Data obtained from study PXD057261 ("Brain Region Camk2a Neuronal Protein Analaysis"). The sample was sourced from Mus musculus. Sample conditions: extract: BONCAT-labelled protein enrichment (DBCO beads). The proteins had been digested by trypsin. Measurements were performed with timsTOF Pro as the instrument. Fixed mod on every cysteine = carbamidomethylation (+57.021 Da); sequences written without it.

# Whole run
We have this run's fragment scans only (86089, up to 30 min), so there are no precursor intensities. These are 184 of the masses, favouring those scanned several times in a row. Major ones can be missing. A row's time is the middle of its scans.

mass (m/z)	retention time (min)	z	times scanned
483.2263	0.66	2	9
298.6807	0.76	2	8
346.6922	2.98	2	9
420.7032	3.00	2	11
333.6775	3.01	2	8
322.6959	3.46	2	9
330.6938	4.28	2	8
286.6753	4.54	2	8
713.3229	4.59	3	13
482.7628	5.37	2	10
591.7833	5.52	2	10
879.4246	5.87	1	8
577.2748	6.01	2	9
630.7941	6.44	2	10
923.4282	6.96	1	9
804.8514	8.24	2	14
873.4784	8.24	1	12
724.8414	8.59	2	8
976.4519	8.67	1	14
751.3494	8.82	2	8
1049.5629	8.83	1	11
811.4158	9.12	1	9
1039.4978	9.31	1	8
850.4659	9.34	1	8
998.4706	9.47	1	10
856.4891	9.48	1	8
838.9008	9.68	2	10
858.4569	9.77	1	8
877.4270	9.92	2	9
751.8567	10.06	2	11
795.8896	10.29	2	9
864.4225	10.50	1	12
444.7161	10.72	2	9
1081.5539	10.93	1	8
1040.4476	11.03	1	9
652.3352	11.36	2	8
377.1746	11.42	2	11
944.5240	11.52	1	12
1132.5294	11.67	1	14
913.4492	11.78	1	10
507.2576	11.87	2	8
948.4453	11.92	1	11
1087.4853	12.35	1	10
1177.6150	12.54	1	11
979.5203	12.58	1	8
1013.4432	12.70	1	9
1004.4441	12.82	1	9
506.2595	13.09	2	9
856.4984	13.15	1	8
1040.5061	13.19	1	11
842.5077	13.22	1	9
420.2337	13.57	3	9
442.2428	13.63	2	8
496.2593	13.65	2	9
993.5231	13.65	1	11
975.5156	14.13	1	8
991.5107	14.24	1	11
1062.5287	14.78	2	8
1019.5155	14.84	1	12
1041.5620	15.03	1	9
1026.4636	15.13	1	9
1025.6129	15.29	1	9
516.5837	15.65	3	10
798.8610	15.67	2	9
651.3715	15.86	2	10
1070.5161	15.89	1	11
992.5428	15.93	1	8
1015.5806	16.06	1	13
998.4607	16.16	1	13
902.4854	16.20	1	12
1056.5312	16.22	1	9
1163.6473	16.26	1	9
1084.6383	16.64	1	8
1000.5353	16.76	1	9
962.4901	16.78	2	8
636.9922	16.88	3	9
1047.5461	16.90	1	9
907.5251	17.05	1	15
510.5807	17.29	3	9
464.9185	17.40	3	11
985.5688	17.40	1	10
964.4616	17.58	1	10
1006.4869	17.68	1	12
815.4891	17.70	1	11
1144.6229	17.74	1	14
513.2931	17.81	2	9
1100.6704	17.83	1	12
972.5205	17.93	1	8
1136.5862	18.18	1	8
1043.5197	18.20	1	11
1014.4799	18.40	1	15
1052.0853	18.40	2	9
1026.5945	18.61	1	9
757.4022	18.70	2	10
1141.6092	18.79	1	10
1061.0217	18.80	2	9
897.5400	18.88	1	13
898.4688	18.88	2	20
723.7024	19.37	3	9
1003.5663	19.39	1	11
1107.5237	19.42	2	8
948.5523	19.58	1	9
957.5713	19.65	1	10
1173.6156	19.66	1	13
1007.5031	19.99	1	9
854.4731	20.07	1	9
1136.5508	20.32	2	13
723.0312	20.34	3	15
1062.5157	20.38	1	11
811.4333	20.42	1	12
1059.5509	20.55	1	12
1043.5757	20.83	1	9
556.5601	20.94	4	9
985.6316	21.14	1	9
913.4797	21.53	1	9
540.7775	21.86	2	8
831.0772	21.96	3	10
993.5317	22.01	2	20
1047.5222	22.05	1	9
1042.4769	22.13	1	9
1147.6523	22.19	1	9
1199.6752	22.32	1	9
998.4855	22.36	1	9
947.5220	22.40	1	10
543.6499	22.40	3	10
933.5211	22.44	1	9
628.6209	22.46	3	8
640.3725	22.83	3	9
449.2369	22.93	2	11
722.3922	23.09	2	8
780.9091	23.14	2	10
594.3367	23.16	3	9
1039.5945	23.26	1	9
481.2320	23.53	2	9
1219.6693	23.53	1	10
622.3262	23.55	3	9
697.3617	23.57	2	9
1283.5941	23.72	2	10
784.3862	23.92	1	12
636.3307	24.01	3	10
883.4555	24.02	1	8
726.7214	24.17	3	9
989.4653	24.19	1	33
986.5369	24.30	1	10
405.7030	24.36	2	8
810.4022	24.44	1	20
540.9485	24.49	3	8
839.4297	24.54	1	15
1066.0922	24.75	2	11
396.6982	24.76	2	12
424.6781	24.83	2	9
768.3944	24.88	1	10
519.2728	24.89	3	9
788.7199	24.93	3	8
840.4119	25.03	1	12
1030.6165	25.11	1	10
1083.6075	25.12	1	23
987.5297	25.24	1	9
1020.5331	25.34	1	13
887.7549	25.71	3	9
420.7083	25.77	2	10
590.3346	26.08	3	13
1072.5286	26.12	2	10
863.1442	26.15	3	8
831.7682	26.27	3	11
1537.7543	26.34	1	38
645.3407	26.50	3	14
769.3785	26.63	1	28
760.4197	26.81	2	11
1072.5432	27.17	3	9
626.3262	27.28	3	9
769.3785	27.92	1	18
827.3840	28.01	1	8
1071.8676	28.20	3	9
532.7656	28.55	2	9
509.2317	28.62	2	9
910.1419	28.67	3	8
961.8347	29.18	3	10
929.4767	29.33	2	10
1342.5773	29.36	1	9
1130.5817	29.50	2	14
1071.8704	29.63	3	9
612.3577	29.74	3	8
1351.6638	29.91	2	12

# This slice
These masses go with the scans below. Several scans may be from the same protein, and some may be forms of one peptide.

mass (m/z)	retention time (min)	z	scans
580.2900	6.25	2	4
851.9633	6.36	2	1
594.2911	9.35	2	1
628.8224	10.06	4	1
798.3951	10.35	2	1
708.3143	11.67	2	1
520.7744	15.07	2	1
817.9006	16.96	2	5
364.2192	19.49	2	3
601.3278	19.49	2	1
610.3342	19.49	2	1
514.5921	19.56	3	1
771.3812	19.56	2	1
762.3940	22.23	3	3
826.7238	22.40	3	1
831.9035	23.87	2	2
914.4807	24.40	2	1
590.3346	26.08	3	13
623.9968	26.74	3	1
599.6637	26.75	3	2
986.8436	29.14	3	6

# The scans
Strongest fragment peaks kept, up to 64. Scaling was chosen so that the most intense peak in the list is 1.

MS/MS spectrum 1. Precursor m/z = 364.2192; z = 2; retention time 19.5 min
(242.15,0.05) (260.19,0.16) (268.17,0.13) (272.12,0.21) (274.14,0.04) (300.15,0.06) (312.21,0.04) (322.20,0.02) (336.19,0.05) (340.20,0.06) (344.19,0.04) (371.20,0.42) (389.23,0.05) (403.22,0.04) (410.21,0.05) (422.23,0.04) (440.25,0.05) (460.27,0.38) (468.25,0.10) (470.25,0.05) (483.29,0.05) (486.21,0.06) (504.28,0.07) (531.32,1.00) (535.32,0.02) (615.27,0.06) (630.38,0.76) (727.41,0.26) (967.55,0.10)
Matches:
1. PVAAELK - 0.99
From: Phosphoglycerate kinase 1 (Pgk1, P09411)
Fragment ions: 260.19 [y2 +LK] | 389.23 [y3 +E] | 460.27 [y4 +A] | 531.32 [y5 +A] | 630.38 [y6 +V] | 268.17 [b3 +PVA] | 468.25 [b5 +AE] | 440.25 [a5] | 242.15 [int. VAA] | 272.12 [int. AAE]

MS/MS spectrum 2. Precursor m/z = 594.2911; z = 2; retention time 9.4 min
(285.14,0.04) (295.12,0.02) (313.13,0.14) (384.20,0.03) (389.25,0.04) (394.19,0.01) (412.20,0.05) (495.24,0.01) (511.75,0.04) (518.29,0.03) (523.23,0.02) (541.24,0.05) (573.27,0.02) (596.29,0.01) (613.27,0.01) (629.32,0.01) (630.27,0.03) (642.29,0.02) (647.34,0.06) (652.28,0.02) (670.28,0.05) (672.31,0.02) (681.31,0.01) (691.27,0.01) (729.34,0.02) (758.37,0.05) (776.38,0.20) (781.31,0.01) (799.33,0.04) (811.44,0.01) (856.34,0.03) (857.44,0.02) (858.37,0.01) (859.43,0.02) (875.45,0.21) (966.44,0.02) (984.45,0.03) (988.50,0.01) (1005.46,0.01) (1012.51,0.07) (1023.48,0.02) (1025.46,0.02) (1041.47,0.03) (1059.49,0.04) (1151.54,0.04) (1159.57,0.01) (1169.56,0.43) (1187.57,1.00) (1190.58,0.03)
Matches:
1. [Formyl]-FHVEEEGKGK - 0.85
From: Phosphoglycerate kinase 1 (Pgk1, P09411) (or a close relative)
Fragment ions: 389.25 [y4] | 518.29 [y5 +E] | 647.34 [y6 +E] | 776.38 [y7 +E] | 875.45 [y8 +V] | 1012.51 [y9 +H] | 313.13 [b2 +[Formyl]-FH] | 412.20 [b3 +V] | 541.24 [b4 +E] | 670.28 [b5 +E] | 799.33 [b6 +E] | 856.34 [b7 +G] | 984.45 [b8 +K] | 629.32 [y6-18] | 758.37 [y7-18] | 857.44 [y8-18] | 295.12 [b2-18] | 394.19 [b3-18] | 523.23 [b4-18] | 652.28 [b5-18] | 781.31 [b6-18] | 966.44 [b8-18] | 285.14 [a2] | 384.20 [a3] | 642.29 [a5] | 1187.57 [precursor]

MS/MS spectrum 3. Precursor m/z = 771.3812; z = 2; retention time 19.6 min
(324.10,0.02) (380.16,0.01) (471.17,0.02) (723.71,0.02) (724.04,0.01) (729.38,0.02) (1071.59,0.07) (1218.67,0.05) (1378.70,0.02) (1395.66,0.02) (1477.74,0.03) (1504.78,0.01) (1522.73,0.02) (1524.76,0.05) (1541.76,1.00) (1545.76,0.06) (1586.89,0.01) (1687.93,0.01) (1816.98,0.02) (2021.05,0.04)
Matches:
1. YCFPFGRPEGALK - 0.90
From: Calcium-dependent secretion activator 1 (Cadps, Q80TJ1) (or a close relative)
Fragment ions: 1071.59 [y10] | 1218.67 [y11 +F] | 1378.70 [y12 +C] | 324.10 [b2 +YC] | 471.17 [b3 +F] | 1395.66 [b12] | 1541.76 [precursor]

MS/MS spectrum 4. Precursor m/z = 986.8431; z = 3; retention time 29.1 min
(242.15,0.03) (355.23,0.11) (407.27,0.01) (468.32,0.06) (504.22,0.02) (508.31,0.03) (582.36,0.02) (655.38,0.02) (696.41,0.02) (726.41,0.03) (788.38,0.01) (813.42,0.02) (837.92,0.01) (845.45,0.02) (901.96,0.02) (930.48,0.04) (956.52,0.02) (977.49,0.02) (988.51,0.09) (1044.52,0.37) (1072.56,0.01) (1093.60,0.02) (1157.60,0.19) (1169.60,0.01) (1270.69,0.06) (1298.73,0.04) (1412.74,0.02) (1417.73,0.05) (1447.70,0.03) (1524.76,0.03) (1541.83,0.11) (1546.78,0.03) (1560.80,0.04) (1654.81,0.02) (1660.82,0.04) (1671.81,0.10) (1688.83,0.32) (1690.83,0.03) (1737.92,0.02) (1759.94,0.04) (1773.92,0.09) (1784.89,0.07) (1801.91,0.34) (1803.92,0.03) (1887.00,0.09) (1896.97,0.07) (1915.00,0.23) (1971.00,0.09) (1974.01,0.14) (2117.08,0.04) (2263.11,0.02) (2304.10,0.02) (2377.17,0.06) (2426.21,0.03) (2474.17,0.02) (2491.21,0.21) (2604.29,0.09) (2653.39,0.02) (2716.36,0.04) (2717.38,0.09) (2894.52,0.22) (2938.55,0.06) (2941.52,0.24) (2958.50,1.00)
Matches:
1. IQLINNMLDKVNEM[Dioxidation]IIGGGM[Oxidation]AFTFLK - 0.90
From: Phosphoglycerate kinase 1 (Pgk1, P09411)
Fragment ions: 407.27 [y3 +FLK] | 508.31 [y4 +T] | 655.38 [y5 +F] | 726.41 [y6 +A] | 930.48 [y8 +GM[Oxidation]] | 1044.52 [y10 +GG] | 1157.60 [y11 +I] | 1270.69 [y12 +I] | 2263.11 [y20] | 2377.17 [y21 +N] | 2491.21 [y22 +N] | 2604.29 [y23 +I] | 2717.38 [y24 +L] | 242.15 [b2 +IQ] | 355.23 [b3 +L] | 468.32 [b4 +I] | 582.36 [b5 +N] | 696.41 [b6 +N] | 1688.83 [b14] | 1801.91 [b15 +I] | 1915.00 [b16 +I] | 1093.60 [y11-64] | 2474.17 [y22-17] | 2653.39 [y24-64] | 1671.81 [b14-17] | 1784.89 [b15-17] | 1773.92 [a15] | 1887.00 [a16] | 2958.50 [precursor]

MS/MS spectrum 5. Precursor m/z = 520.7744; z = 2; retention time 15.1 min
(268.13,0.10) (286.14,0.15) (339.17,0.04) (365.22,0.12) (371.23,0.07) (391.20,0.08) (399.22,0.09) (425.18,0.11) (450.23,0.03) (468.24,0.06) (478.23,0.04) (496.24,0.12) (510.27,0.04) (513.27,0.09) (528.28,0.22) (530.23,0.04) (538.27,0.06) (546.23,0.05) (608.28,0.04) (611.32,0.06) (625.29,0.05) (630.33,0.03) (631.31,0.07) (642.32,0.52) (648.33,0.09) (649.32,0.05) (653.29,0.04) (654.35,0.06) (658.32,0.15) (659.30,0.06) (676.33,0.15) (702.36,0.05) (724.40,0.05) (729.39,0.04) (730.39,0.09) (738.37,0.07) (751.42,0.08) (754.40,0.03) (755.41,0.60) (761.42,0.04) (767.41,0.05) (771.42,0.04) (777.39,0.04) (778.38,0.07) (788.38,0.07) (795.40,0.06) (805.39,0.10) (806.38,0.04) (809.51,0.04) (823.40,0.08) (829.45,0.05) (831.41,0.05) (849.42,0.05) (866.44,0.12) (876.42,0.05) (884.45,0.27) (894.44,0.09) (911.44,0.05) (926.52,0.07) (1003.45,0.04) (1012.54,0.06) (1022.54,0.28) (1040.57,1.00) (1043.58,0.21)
Matches:
1. [Formyl]-KELNYFAK - 0.90
From: Phosphoglycerate kinase 1 (Pgk1, P09411)
Fragment ions: 365.22 [y3 +FAK] | 528.28 [y4 +Y] | 642.32 [y5 +N] | 755.41 [y6 +L] | 884.45 [y7 +E] | 286.14 [b2 +[Formyl]-KE] | 399.22 [b3 +L] | 513.27 [b4 +N] | 676.33 [b5 +Y] | 823.40 [b6 +F] | 894.44 [b7 +A] | 510.27 [y4-18] | 625.29 [y5-17] | 866.44 [y7-18] | 268.13 [b2-18] | 496.24 [b4-17] | 658.32 [b5-18] | 659.30 [b5-17] | 805.39 [b6-18] | 876.42 [b7-18] | 371.23 [a3] | 648.33 [a5] | 795.40 [a6] | 391.20 [int. LNY] | 425.18 [int. NYF] | 538.27 [int. LNYF]

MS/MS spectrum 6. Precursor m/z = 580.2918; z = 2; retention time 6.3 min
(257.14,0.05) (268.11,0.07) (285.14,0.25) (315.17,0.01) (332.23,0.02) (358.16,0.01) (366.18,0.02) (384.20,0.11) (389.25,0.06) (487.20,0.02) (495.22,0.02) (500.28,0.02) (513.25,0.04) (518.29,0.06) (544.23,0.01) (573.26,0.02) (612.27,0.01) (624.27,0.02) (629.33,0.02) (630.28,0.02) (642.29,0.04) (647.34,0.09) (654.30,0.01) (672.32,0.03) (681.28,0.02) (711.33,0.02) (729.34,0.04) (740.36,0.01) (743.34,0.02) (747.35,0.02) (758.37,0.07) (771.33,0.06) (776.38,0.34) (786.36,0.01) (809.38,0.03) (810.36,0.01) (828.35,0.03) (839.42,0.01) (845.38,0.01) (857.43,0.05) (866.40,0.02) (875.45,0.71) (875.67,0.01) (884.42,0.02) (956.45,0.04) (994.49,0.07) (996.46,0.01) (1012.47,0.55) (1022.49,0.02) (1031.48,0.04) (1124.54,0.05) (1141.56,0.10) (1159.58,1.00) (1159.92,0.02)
Against scan 2, the neutral mass is about 28.00 Da lighter. The peaks in common include that scan's y4, y5, y6, y7 and y8. Moved by the same mass: that scan's b2 to 285.14, b3 to 384.20, b4 to 513.25, b5 to 642.29, b6 to 771.33.
Matches:
1. FHVEEEGKGK - 0.99
From: Phosphoglycerate kinase 1 (Pgk1, P09411) (or a close relative)
Fragment ions: 332.23 [y3 +KGK] | 389.25 [y4 +G] | 518.29 [y5 +E] | 647.34 [y6 +E] | 776.38 [y7 +E] | 875.45 [y8 +V] | 285.14 [b2 +FH] | 384.20 [b3 +V] | 513.25 [b4 +E] | 642.29 [b5 +E] | 771.33 [b6 +E] | 828.35 [b7 +G] | 956.45 [b8 +K] | 500.28 [y5-18] | 629.33 [y6-18] | 315.17 [y6-18^2] | 758.37 [y7-18] | 857.43 [y8-18] | 994.49 [y9-18] | 257.14 [a2] | 743.34 [a6] | 1159.58 [precursor] | 358.16 [int. VEE] | 487.20 [int. VEEE] | 495.22 [int. HVEE]

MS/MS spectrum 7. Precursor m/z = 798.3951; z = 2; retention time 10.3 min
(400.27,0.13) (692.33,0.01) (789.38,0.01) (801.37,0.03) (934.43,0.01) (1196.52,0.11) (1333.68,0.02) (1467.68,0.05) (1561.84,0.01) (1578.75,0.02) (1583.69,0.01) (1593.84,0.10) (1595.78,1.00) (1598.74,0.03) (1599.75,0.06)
Matches:
1. FDAIYRGEEDPRK - 0.60
From: Calcium-dependent secretion activator 1 (Cadps, Q80TJ1), if the peptide is right
Fragment ions: 400.27 [y3 +PRK] | 1333.68 [y11] | 1196.52 [b10] | 934.43 [b8-18] | 789.38 [precursor-18^2] | 1595.78 [precursor]

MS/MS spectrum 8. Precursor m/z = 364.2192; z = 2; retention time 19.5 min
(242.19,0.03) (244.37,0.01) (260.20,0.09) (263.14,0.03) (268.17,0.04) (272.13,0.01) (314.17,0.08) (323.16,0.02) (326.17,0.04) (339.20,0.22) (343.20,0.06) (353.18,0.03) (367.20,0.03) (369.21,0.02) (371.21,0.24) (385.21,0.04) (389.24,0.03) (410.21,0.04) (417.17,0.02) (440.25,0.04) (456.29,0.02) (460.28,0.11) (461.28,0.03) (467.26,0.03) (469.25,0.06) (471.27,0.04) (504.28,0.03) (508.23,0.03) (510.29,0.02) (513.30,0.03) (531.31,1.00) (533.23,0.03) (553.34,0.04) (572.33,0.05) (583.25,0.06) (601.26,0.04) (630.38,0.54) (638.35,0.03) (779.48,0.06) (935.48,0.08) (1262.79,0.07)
The same precursor as scan 1 and at about the same time. Recurring here: scan 1's b3, y2, y3, y4, y5 and y6.
Matches:
1. PVAAELK - 0.99
From: Phosphoglycerate kinase 1 (Pgk1, P09411)
Fragment ions: 260.20 [y2 +LK] | 389.24 [y3 +E] | 460.28 [y4 +A] | 531.31 [y5 +A] | 630.38 [y6 +V] | 268.17 [b3 +PVA] | 339.20 [b4 +A] | 242.19 [y2-18] | 513.30 [y5-18] | 272.13 [int. AAE] | 314.17 [int. AEL] | 385.21 [int. AAEL]

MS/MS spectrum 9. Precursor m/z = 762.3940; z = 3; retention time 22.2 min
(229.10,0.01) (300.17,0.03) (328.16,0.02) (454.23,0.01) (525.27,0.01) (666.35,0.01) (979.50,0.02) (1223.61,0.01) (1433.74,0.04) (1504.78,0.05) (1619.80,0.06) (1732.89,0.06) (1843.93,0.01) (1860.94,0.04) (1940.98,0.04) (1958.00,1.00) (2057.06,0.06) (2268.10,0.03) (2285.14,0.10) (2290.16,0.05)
Matches:
1. GGNVPQLDAPISQFSGLKDADR - 0.90
From: Calcium-dependent secretion activator 1 (Cadps, Q80TJ1)
Fragment ions: 1223.61 [y11] | 1433.74 [y13 +PI] | 1504.78 [y14 +A] | 1619.80 [y15 +D] | 1732.89 [y16 +L] | 1860.94 [y17 +Q] | 1958.00 [y18 +P] | 979.50 [y18^2] | 2057.06 [y19 +V] | 229.10 [b3 +GGN] | 328.16 [b4 +V] | 666.35 [b7 +PQL] | 1843.93 [y17-17] | 1940.98 [y18-17] | 300.17 [a4] | 2285.14 [precursor] | 454.23 [int. PQLD] | 525.27 [int. PQLDA]

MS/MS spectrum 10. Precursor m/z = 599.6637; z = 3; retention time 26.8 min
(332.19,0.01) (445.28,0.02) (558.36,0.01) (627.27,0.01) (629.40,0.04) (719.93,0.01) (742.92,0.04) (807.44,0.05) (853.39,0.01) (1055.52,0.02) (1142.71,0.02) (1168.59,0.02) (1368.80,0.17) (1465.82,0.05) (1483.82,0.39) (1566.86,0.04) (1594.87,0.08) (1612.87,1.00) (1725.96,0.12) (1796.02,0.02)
Matches:
1. [Formyl]-ALESPERPFLAILGGAK - 0.85
2. ALES[Formyl]PERPFLAILGGAK - 0.05
From: Phosphoglycerate kinase 1 (Pgk1, P09411)
Fragment ions (first sequence): 332.19 [y4] | 445.28 [y5 +L] | 558.36 [y6 +I] | 629.40 [y7 +A] | 1142.71 [y11] | 1368.80 [y13 +PE] | 1055.52 [b9] | 1168.59 [b10 +L] | 1465.82 [b13 +AIL] | 1566.86 [y15-18]

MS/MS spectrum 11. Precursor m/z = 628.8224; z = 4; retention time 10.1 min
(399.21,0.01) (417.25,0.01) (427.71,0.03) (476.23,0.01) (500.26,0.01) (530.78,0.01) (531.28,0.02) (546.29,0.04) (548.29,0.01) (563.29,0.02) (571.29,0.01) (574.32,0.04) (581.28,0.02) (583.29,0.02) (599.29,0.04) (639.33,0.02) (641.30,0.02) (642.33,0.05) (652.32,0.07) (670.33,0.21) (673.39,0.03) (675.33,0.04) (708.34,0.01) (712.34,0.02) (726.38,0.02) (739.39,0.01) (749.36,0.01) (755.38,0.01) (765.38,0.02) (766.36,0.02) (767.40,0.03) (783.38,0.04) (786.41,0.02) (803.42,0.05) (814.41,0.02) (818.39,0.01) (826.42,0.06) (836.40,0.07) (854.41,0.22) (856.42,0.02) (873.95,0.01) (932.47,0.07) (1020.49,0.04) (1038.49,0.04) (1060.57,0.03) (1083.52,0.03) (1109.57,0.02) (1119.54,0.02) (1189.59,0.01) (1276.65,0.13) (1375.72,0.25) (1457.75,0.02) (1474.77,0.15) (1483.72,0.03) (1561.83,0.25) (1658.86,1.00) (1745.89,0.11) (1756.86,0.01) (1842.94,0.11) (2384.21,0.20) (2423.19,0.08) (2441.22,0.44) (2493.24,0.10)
Matches:
1. AGGGRPSSPSPSVVSEKEKEELER - 0.99
From: Calcium-dependent secretion activator 1 (Cadps, Q80TJ1)
Fragment ions: 417.25 [y3 +LER] | 546.29 [y4 +E] | 675.33 [y5 +E] | 803.42 [y6 +K] | 932.47 [y7 +E] | 1060.57 [y8 +K] | 530.78 [y8^2] | 1189.59 [y9 +E] | 1276.65 [y10 +S] | 1375.72 [y11 +V] | 1474.77 [y12 +V] | 1658.86 [y14 +PS] | 1745.89 [y15 +S] | 1842.94 [y16 +P] | 2384.21 [y22] | 2441.22 [y23 +G] | 814.41 [y23^3] | 399.21 [b5] | 583.29 [b7 +PS] | 670.33 [b8 +S] | 854.41 [b10 +PS] | 427.71 [b10^2] | 476.23 [b11^2 +P] | 1038.49 [b12 +S] | 1457.75 [y12-17] | 2423.19 [y23-18] | 652.32 [b8-18] | 749.36 [b9-18] | 836.40 [b10-18] | 1020.49 [b12-18] | 642.33 [a8] | 826.42 [a10]

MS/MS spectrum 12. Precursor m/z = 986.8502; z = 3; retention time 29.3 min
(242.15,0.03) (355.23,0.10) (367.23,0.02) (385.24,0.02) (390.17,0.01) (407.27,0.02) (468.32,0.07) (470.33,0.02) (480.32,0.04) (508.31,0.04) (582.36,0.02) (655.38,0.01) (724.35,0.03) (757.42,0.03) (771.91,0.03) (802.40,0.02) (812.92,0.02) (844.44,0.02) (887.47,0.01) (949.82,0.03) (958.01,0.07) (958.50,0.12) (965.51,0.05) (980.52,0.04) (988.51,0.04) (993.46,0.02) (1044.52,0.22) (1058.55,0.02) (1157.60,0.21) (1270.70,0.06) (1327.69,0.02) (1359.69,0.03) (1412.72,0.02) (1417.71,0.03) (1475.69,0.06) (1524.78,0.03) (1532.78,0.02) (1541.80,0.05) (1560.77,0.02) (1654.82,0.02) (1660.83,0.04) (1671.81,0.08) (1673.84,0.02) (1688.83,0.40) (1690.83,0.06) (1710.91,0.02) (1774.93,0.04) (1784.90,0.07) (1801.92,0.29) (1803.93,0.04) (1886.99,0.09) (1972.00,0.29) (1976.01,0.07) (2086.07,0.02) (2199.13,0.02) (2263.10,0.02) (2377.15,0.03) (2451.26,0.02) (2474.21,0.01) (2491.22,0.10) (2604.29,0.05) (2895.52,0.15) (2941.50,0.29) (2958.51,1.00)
The same precursor as scan 4 and at about the same time. A modification may sit on another residue here, which would move the fragments between the two sites. The peaks in common include that scan's y5, y10, y11, y12, y20, y21, y22 and y23.
Matches:
1. IQLINNM[Dioxidation]LDKVNEMIIGGGM[Oxidation]AFTFLK - 0.70
2. IQLINNMLDKVNEM[Dioxidation]IIGGGM[Oxidation]AFTFLK - 0.15
From: Phosphoglycerate kinase 1 (Pgk1, P09411)
Fragment ions (first sequence): 407.27 [y3 +FLK] | 508.31 [y4 +T] | 655.38 [y5 +F] | 1044.52 [y10] | 1157.60 [y11 +I] | 1270.70 [y12 +I] | 2263.10 [y20] | 2377.15 [y21 +N] | 2491.22 [y22 +N] | 2604.29 [y23 +I] | 242.15 [b2 +IQ] | 355.23 [b3 +L] | 468.32 [b4 +I] | 582.36 [b5 +N] | 1688.83 [b14] | 1801.92 [b15 +I] | 958.01 [b16^2 +I] | 1972.00 [b17 +G] | 2086.07 [b19 +GG] | 980.52 [y10-64] | 2199.13 [y20-64] | 2474.21 [y22-17] | 1671.81 [b14-17] | 1784.90 [b15-17] | 1660.83 [a14] | 965.51 [precursor-64^3] | 2958.51 [precursor] | 958.50 [b16^2 13C]

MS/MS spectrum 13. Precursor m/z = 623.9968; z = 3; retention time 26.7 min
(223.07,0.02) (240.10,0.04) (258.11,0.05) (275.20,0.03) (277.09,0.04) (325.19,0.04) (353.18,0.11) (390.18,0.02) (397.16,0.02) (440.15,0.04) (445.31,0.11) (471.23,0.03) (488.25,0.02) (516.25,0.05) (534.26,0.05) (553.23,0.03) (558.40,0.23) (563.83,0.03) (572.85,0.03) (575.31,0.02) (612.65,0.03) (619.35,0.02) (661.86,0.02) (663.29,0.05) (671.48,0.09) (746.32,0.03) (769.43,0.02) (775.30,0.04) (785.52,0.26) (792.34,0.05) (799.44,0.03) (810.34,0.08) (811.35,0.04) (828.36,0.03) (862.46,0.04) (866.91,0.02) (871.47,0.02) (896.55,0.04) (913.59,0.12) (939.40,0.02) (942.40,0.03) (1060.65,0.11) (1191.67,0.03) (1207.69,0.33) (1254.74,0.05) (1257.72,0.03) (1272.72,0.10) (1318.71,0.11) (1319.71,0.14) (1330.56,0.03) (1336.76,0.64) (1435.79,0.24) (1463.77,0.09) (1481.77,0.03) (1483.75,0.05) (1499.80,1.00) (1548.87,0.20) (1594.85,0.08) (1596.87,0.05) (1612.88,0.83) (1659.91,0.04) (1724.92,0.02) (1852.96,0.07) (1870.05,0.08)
Matches:
1. EQLYEM[Oxidation]FQNILGIKK - 0.99
From: Calcium-dependent secretion activator 1 (Cadps, Q80TJ1)
Fragment ions: 275.20 [y2 +KK] | 445.31 [y4 +GI] | 558.40 [y5 +L] | 671.48 [y6 +I] | 785.52 [y7 +N] | 913.59 [y8 +Q] | 1060.65 [y9 +F] | 1207.69 [y10 +M[Oxidation]] | 1499.80 [y12 +YE] | 1612.88 [y13 +L] | 258.11 [b2 +EQ] | 534.26 [b4 +LY] | 663.29 [b5 +E] | 810.34 [b6 +M[Oxidation]] | 896.55 [y8-17] | 1272.72 [y11-64] | 1318.71 [y11-18] | 1319.71 [y11-17] | 1435.79 [y12-64] | 1481.77 [y12-18] | 1548.87 [y13-64] | 1594.85 [y13-18] | 862.46 [y14-17^2] | 353.18 [b3-18] | 516.25 [b4-18] | 939.40 [b7-18] | 390.18 [int. FQN] | 440.15 [int. YEM[Oxidation]]

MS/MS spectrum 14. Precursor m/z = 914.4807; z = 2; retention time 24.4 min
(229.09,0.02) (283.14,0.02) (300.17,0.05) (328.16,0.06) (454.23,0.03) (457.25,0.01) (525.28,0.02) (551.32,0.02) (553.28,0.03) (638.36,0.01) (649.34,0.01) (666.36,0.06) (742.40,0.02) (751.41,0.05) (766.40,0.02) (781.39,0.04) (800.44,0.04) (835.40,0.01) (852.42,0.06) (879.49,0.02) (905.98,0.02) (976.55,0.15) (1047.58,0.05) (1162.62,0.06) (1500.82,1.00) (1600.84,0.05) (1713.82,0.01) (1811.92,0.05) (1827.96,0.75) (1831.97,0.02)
Against scan 9, this peptide measures about 457.21 Da lighter. Shared peaks include scan 9's b3, b4 and b7. Moved by the same mass: scan 9's y11 to 766.40 (y7 here), y13 to 976.55 (y9 here), y14 to 1047.58 (y10 here).
Matches:
1. GGNVPQLDAPISQFSGLK - 0.99
From: Calcium-dependent secretion activator 1 (Cadps, Q80TJ1)
Fragment ions: 551.32 [y5] | 766.40 [y7 +SQ] | 879.49 [y8 +I] | 976.55 [y9 +P] | 1047.58 [y10 +A] | 1162.62 [y11 +D] | 638.36 [y12^2 +L] | 1500.82 [y14 +PQ] | 800.44 [y15^2 +V] | 229.09 [b3 +GGN] | 328.16 [b4 +V] | 553.28 [b6 +PQ] | 666.36 [b7 +L] | 781.39 [b8 +D] | 852.42 [b9 +A] | 742.40 [y14-17^2] | 649.34 [b7-17] | 835.40 [b9-17] | 300.17 [a4] | 525.28 [a6] | 905.98 [precursor-17^2] | 1827.96 [precursor] | 454.23 [int. PQLD]

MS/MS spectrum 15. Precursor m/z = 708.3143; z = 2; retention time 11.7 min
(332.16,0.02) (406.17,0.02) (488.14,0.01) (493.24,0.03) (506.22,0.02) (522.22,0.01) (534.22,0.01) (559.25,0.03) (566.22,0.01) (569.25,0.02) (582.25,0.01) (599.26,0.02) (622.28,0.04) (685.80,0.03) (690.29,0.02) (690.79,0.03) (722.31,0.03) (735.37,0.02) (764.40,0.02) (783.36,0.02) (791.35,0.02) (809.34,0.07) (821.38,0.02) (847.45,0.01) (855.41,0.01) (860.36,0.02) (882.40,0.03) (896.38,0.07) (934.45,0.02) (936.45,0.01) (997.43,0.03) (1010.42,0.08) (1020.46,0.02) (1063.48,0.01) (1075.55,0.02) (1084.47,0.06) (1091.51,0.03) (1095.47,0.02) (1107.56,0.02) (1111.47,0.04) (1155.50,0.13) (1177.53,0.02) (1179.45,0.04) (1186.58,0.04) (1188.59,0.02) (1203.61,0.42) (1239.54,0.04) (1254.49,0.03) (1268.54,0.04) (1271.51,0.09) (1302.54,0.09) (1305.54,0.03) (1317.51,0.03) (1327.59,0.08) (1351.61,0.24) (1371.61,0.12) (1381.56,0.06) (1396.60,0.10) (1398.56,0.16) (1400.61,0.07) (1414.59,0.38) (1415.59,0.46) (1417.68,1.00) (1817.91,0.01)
Matches:
1. LM[Oxidation]ASDM[Oxidation]IESCVK - 0.90
From: Calcium-dependent secretion activator 1 (Cadps, Q80TJ1)
Fragment ions: 493.24 [y4] | 622.28 [y5 +E] | 735.37 [y6 +I] | 882.40 [y7 +M[Oxidation]] | 997.43 [y8 +D] | 1084.47 [y9 +S] | 1155.50 [y10 +A] | 1302.54 [y11 +M[Oxidation]] | 332.16 [b3 +LM[Oxidation]A] | 534.22 [b5 +SD] | 1010.42 [b9] | 1020.46 [y9-64] | 1091.51 [y10-64] | 569.25 [y10-18^2] | 506.22 [a5]

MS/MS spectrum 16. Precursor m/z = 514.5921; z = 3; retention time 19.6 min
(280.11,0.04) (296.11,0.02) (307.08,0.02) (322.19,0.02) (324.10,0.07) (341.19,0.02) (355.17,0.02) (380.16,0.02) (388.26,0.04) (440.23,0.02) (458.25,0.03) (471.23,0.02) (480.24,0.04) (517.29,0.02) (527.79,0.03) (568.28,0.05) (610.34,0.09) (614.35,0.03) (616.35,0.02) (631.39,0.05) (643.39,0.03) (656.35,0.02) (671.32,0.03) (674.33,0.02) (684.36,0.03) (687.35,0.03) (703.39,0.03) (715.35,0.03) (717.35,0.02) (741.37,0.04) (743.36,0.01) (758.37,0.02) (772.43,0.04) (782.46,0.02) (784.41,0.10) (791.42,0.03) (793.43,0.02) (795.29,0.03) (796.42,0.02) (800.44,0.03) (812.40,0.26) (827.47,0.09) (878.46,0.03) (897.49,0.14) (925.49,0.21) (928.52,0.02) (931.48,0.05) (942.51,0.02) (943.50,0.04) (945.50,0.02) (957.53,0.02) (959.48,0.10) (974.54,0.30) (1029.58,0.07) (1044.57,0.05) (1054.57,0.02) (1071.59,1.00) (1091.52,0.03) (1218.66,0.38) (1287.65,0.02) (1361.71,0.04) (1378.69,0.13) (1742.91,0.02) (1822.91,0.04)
Same neutral mass as scan 3, at another charge and at about the same time. Shared peaks include scan 3's b2, y10, y11 and y12.
Matches:
1. YCFPFGRPEGALK - 0.99
From: Calcium-dependent secretion activator 1 (Cadps, Q80TJ1) (or a close relative)
Fragment ions: 388.26 [y4] | 614.35 [y6 +PE] | 827.47 [y8 +GR] | 974.54 [y9 +F] | 1071.59 [y10 +P] | 1218.66 [y11 +F] | 1378.69 [y12 +C] | 324.10 [b2 +YC] | 1054.57 [y10-17] | 296.11 [a2] | 440.23 [int. GRPE] | 458.25 [int. PFGR]

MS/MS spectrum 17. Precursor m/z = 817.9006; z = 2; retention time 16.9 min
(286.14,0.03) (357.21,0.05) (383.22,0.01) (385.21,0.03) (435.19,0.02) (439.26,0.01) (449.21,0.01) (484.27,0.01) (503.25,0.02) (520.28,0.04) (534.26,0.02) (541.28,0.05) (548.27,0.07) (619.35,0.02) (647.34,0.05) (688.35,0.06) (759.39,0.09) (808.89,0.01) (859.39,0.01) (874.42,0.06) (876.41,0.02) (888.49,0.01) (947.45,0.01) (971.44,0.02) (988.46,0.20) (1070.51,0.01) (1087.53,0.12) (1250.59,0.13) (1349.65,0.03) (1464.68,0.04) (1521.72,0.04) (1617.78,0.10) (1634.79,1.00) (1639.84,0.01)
Matches:
1. LGDVYVNDAFGTAHR - 0.99
From: Phosphoglycerate kinase 1 (Pgk1, P09411) (or a close relative)
Fragment ions: 383.22 [y3 +AHR] | 484.27 [y4 +T] | 541.28 [y5 +G] | 688.35 [y6 +F] | 759.39 [y7 +A] | 874.42 [y8 +D] | 988.46 [y9 +N] | 1087.53 [y10 +V] | 1250.59 [y11 +Y] | 1349.65 [y12 +V] | 1464.68 [y13 +D] | 1521.72 [y14 +G] | 286.14 [b3 +LGD] | 385.21 [b4 +V] | 548.27 [b5 +Y] | 647.34 [b6 +V] | 876.41 [b8 +ND] | 947.45 [b9 +A] | 971.44 [y9-17] | 1070.51 [y10-17] | 859.39 [b8-17] | 357.21 [a4] | 520.28 [a5] | 619.35 [a6] | 808.89 [precursor-18^2] | 1634.79 [precursor] | 435.19 [int. GDVY]

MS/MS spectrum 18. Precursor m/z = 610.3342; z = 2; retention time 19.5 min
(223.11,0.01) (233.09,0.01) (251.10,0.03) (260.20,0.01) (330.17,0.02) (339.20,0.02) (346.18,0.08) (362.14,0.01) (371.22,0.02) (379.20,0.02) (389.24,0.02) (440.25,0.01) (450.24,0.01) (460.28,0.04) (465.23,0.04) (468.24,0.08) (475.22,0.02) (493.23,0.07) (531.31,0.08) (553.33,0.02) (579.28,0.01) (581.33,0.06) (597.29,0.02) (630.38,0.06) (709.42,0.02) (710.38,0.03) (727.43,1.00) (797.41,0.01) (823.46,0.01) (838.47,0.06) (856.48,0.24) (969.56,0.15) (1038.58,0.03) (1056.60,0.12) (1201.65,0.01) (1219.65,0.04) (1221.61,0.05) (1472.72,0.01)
Relative to scan 1, the neutral mass is about 492.23 Da heavier. Shared peaks include that scan's y2, y3, y4, y5 and y6.
Matches:
1. YSLEPVAAELK - 0.99
From: Phosphoglycerate kinase 1 (Pgk1, P09411)
Fragment ions: 260.20 [y2 +LK] | 389.24 [y3 +E] | 460.28 [y4 +A] | 531.31 [y5 +A] | 630.38 [y6 +V] | 727.43 [y7 +P] | 856.48 [y8 +E] | 969.56 [y9 +L] | 1056.60 [y10 +S] | 251.10 [b2 +YS] | 493.23 [b4 +LE] | 709.42 [y7-18] | 838.47 [y8-18] | 1038.58 [y10-18] | 233.09 [b2-18] | 346.18 [b3-18] | 475.22 [b4-18] | 223.11 [a2] | 465.23 [a4] | 330.17 [int. SLE] | 339.20 [int. PVAA] | 468.24 [int. PVAAE] | 581.33 [int. PVAAEL]

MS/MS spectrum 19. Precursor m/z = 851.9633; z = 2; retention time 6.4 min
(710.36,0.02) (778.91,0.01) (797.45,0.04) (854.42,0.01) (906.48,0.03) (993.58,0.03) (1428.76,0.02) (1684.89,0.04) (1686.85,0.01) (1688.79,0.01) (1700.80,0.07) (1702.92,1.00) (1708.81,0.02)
Matches:
1. ATGQSHKPVPPTQVQK - 0.90
From: Calcium-dependent secretion activator 1 (Cadps, Q80TJ1)
Fragment ions: 797.45 [y7] | 993.58 [y9 +PV] | 710.36 [b7] | 906.48 [b9 +PV] | 1428.76 [b14] | 778.91 [b15^2 +Q] | 1702.92 [precursor]

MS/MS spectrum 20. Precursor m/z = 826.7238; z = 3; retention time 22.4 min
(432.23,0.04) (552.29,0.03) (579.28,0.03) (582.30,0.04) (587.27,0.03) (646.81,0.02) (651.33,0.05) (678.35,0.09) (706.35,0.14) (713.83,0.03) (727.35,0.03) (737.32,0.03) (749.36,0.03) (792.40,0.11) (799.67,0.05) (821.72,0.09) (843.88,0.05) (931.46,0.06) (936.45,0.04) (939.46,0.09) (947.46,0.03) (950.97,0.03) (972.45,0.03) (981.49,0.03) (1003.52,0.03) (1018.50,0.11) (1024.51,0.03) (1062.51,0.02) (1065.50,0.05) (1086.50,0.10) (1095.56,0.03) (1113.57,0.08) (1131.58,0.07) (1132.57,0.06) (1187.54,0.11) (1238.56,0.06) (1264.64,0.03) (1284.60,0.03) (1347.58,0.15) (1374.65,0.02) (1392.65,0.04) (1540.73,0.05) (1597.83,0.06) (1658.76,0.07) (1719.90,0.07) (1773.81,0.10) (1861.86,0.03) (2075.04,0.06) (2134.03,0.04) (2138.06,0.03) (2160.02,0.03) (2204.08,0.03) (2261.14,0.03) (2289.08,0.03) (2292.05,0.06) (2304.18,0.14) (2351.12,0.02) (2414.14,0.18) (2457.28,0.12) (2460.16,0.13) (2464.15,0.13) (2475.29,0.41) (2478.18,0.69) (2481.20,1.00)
Matches:
1. STDFRVPQSICTM[Oxidation]FNVM[Oxidation]VDAK - 0.99
From: Calcium-dependent secretion activator 1 (Cadps, Q80TJ1)
Fragment ions: 579.28 [y5] | 678.35 [y6 +V] | 792.40 [y7 +N] | 939.46 [y8 +F] | 1086.50 [y9 +M[Oxidation]] | 1187.54 [y10 +T] | 1347.58 [y11 +C] | 936.45 [y16^2] | 706.35 [b6] | 931.46 [b8 +PQ] | 1018.50 [b9 +S] | 1131.58 [b10 +I] | 1392.65 [b12 +CT] | 843.88 [b14^2 +M[Oxidation]F] | 1113.57 [b10-18] | 1374.65 [b12-18]

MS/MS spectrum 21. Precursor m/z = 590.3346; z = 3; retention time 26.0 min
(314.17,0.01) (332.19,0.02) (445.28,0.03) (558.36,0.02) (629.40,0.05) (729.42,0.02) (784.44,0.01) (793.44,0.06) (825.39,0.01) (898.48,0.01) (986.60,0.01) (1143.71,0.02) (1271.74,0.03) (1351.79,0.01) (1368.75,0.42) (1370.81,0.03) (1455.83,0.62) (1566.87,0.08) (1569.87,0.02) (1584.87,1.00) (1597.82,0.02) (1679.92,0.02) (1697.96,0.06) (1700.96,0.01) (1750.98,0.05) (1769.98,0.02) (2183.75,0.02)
Relative to scan 10, this peptide measures about 27.99 Da lighter. Recurring here: that scan's y4, y5, y6 and y7.
Matches:
1. ALESPERPFLAILGGAK - 0.99
From: Phosphoglycerate kinase 1 (Pgk1, P09411)
Fragment ions: 332.19 [y4] | 445.28 [y5 +L] | 558.36 [y6 +I] | 629.40 [y7 +A] | 986.60 [y10 +PFL] | 1271.74 [y12 +ER] | 1455.83 [y14 +SP] | 1584.87 [y15 +E] | 1697.96 [y16 +L] | 1566.87 [y15-18]

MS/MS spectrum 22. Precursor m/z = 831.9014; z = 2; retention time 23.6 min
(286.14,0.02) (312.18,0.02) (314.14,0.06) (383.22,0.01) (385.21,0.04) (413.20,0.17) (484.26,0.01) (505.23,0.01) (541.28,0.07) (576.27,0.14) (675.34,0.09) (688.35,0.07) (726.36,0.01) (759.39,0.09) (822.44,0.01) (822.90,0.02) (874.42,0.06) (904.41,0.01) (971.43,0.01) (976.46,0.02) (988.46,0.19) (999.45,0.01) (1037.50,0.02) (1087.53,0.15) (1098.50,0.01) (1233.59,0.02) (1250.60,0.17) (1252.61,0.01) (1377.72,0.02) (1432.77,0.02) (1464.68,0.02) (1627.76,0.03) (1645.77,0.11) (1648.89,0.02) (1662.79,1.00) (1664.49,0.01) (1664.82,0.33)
Relative to scan 17, this peptide measures about 28.00 Da heavier. Recurring here: that scan's y5, y6, y7, y8, y9, y10, y11 and y13. Moved by the same mass: scan 17's b3 to 314.14, b4 to 413.20, b5 to 576.27, b6 to 675.34, b8 to 904.41.
Matches:
1. [Formyl]-LGDVYVNDAFGTAHR - 0.90
From: Phosphoglycerate kinase 1 (Pgk1, P09411) (or a close relative)
Fragment ions: 312.18 [y2 +HR] | 484.26 [y4 +TA] | 541.28 [y5 +G] | 688.35 [y6 +F] | 759.39 [y7 +A] | 874.42 [y8 +D] | 988.46 [y9 +N] | 1087.53 [y10 +V] | 1250.60 [y11 +Y] | 1464.68 [y13 +DV] | 314.14 [b3 +[Formyl]-LGD] | 413.20 [b4 +V] | 576.27 [b5 +Y] | 675.34 [b6 +V] | 904.41 [b8 +ND] | 971.43 [y9-17] | 286.14 [a3] | 385.21 [a4] | 822.90 [precursor-18^2] | 1662.79 [precursor]

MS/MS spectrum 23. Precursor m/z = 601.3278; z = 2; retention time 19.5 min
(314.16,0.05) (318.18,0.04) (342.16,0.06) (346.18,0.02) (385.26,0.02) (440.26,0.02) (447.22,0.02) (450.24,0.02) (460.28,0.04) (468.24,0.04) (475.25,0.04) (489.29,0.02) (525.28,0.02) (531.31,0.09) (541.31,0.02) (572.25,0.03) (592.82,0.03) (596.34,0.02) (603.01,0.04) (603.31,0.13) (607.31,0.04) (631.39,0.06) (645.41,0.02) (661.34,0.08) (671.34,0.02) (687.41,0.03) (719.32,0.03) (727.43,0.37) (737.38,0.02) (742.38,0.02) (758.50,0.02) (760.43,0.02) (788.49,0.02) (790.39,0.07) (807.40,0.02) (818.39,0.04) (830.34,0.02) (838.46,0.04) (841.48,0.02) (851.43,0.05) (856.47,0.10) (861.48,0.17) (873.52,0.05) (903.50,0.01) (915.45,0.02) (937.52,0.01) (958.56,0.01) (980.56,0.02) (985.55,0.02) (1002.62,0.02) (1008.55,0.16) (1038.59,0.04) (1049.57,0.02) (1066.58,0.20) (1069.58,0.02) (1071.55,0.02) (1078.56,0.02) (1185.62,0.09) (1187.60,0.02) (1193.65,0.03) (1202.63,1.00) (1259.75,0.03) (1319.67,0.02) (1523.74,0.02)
Against scan 18, this peptide measures about 18.01 Da lighter. The peaks in common include that scan's y4, y5, y7 and y8. Shifted by that mass: that scan's y10 to 1038.59.
Matches:
1. YS[Dehydrated]LEPVAAELK - 0.85
From: Phosphoglycerate kinase 1 (Pgk1, P09411)
Fragment ions: 460.28 [y4] | 531.31 [y5 +A] | 727.43 [y7 +PV] | 856.47 [y8 +E] | 1038.59 [y10 +S[Dehydrated]L] | 346.18 [b3 +YS[Dehydrated]L] | 671.34 [b6 +EPV] | 742.38 [b7 +A] | 838.46 [y8-18] | 318.18 [a3] | 592.82 [precursor-17^2] | 468.24 [int. PVAAE]

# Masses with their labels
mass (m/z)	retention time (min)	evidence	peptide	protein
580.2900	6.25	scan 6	FHVEEEGKGK	Pgk1 (or a close relative)
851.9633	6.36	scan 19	ATGQSHKPVPPTQVQK	Cadps
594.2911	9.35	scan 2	[Formyl]-FHVEEEGKGK	Pgk1 (or a close relative)
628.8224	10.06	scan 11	AGGGRPSSPSPSVVSEKEKEELER	Cadps
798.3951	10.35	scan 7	FDAIYRGEEDPRK (uncertain)	Cadps, if the peptide is right
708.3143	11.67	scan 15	LM[Oxidation]ASDM[Oxidation]IESCVK	Cadps
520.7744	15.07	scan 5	[Formyl]-KELNYFAK	Pgk1
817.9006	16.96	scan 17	LGDVYVNDAFGTAHR	Pgk1 (or a close relative)
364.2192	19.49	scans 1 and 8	PVAAELK	Pgk1
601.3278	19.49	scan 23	YS[Dehydrated]LEPVAAELK	Pgk1
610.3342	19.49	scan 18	YSLEPVAAELK	Pgk1
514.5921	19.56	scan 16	YCFPFGRPEGALK	Cadps (or a close relative)
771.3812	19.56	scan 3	YCFPFGRPEGALK	Cadps (or a close relative)
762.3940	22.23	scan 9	GGNVPQLDAPISQFSGLKDADR	Cadps
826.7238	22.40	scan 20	STDFRVPQSICTM[Oxidation]FNVM[Oxidation]VDAK	Cadps
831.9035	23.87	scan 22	[Formyl]-LGDVYVNDAFGTAHR	Pgk1 (or a close relative)
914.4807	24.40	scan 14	GGNVPQLDAPISQFSGLK	Cadps
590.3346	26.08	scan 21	ALESPERPFLAILGGAK	Pgk1
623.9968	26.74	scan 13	EQLYEM[Oxidation]FQNILGIKK	Cadps
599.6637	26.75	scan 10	[Formyl]-ALESPERPFLAILGGAK (site uncertain)	Pgk1
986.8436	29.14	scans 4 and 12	IQLINNMLDKVNEM[Dioxidation]IIGGGM[Oxidation]AFTFLK	Pgk1

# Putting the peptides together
- Scans 1, 2, 4, 5, 6, 8, 10, 12, 17, 18, 21, 22 and 23: 7 peptides of Phosphoglycerate kinase 1 (Pgk1, P09411). These scans cover residues 76-86, 124-133, 157-171, 192-216 and 221-246 of its 417 residues. 2 of the peptides could also come from a close relative.
- Scans 3, 9, 11, 13, 14, 15, 16, 19 and 20: 8 peptides of Calcium-dependent secretion activator 1 (Cadps, Q80TJ1). These scans cover residues 82-105, 269-283, 620-635, 640-661, 801-813, 1100-1111 and 1127-1147 of its 1355 residues. 1 of the peptides could also come from a close relative. Scan 7 may belong here too.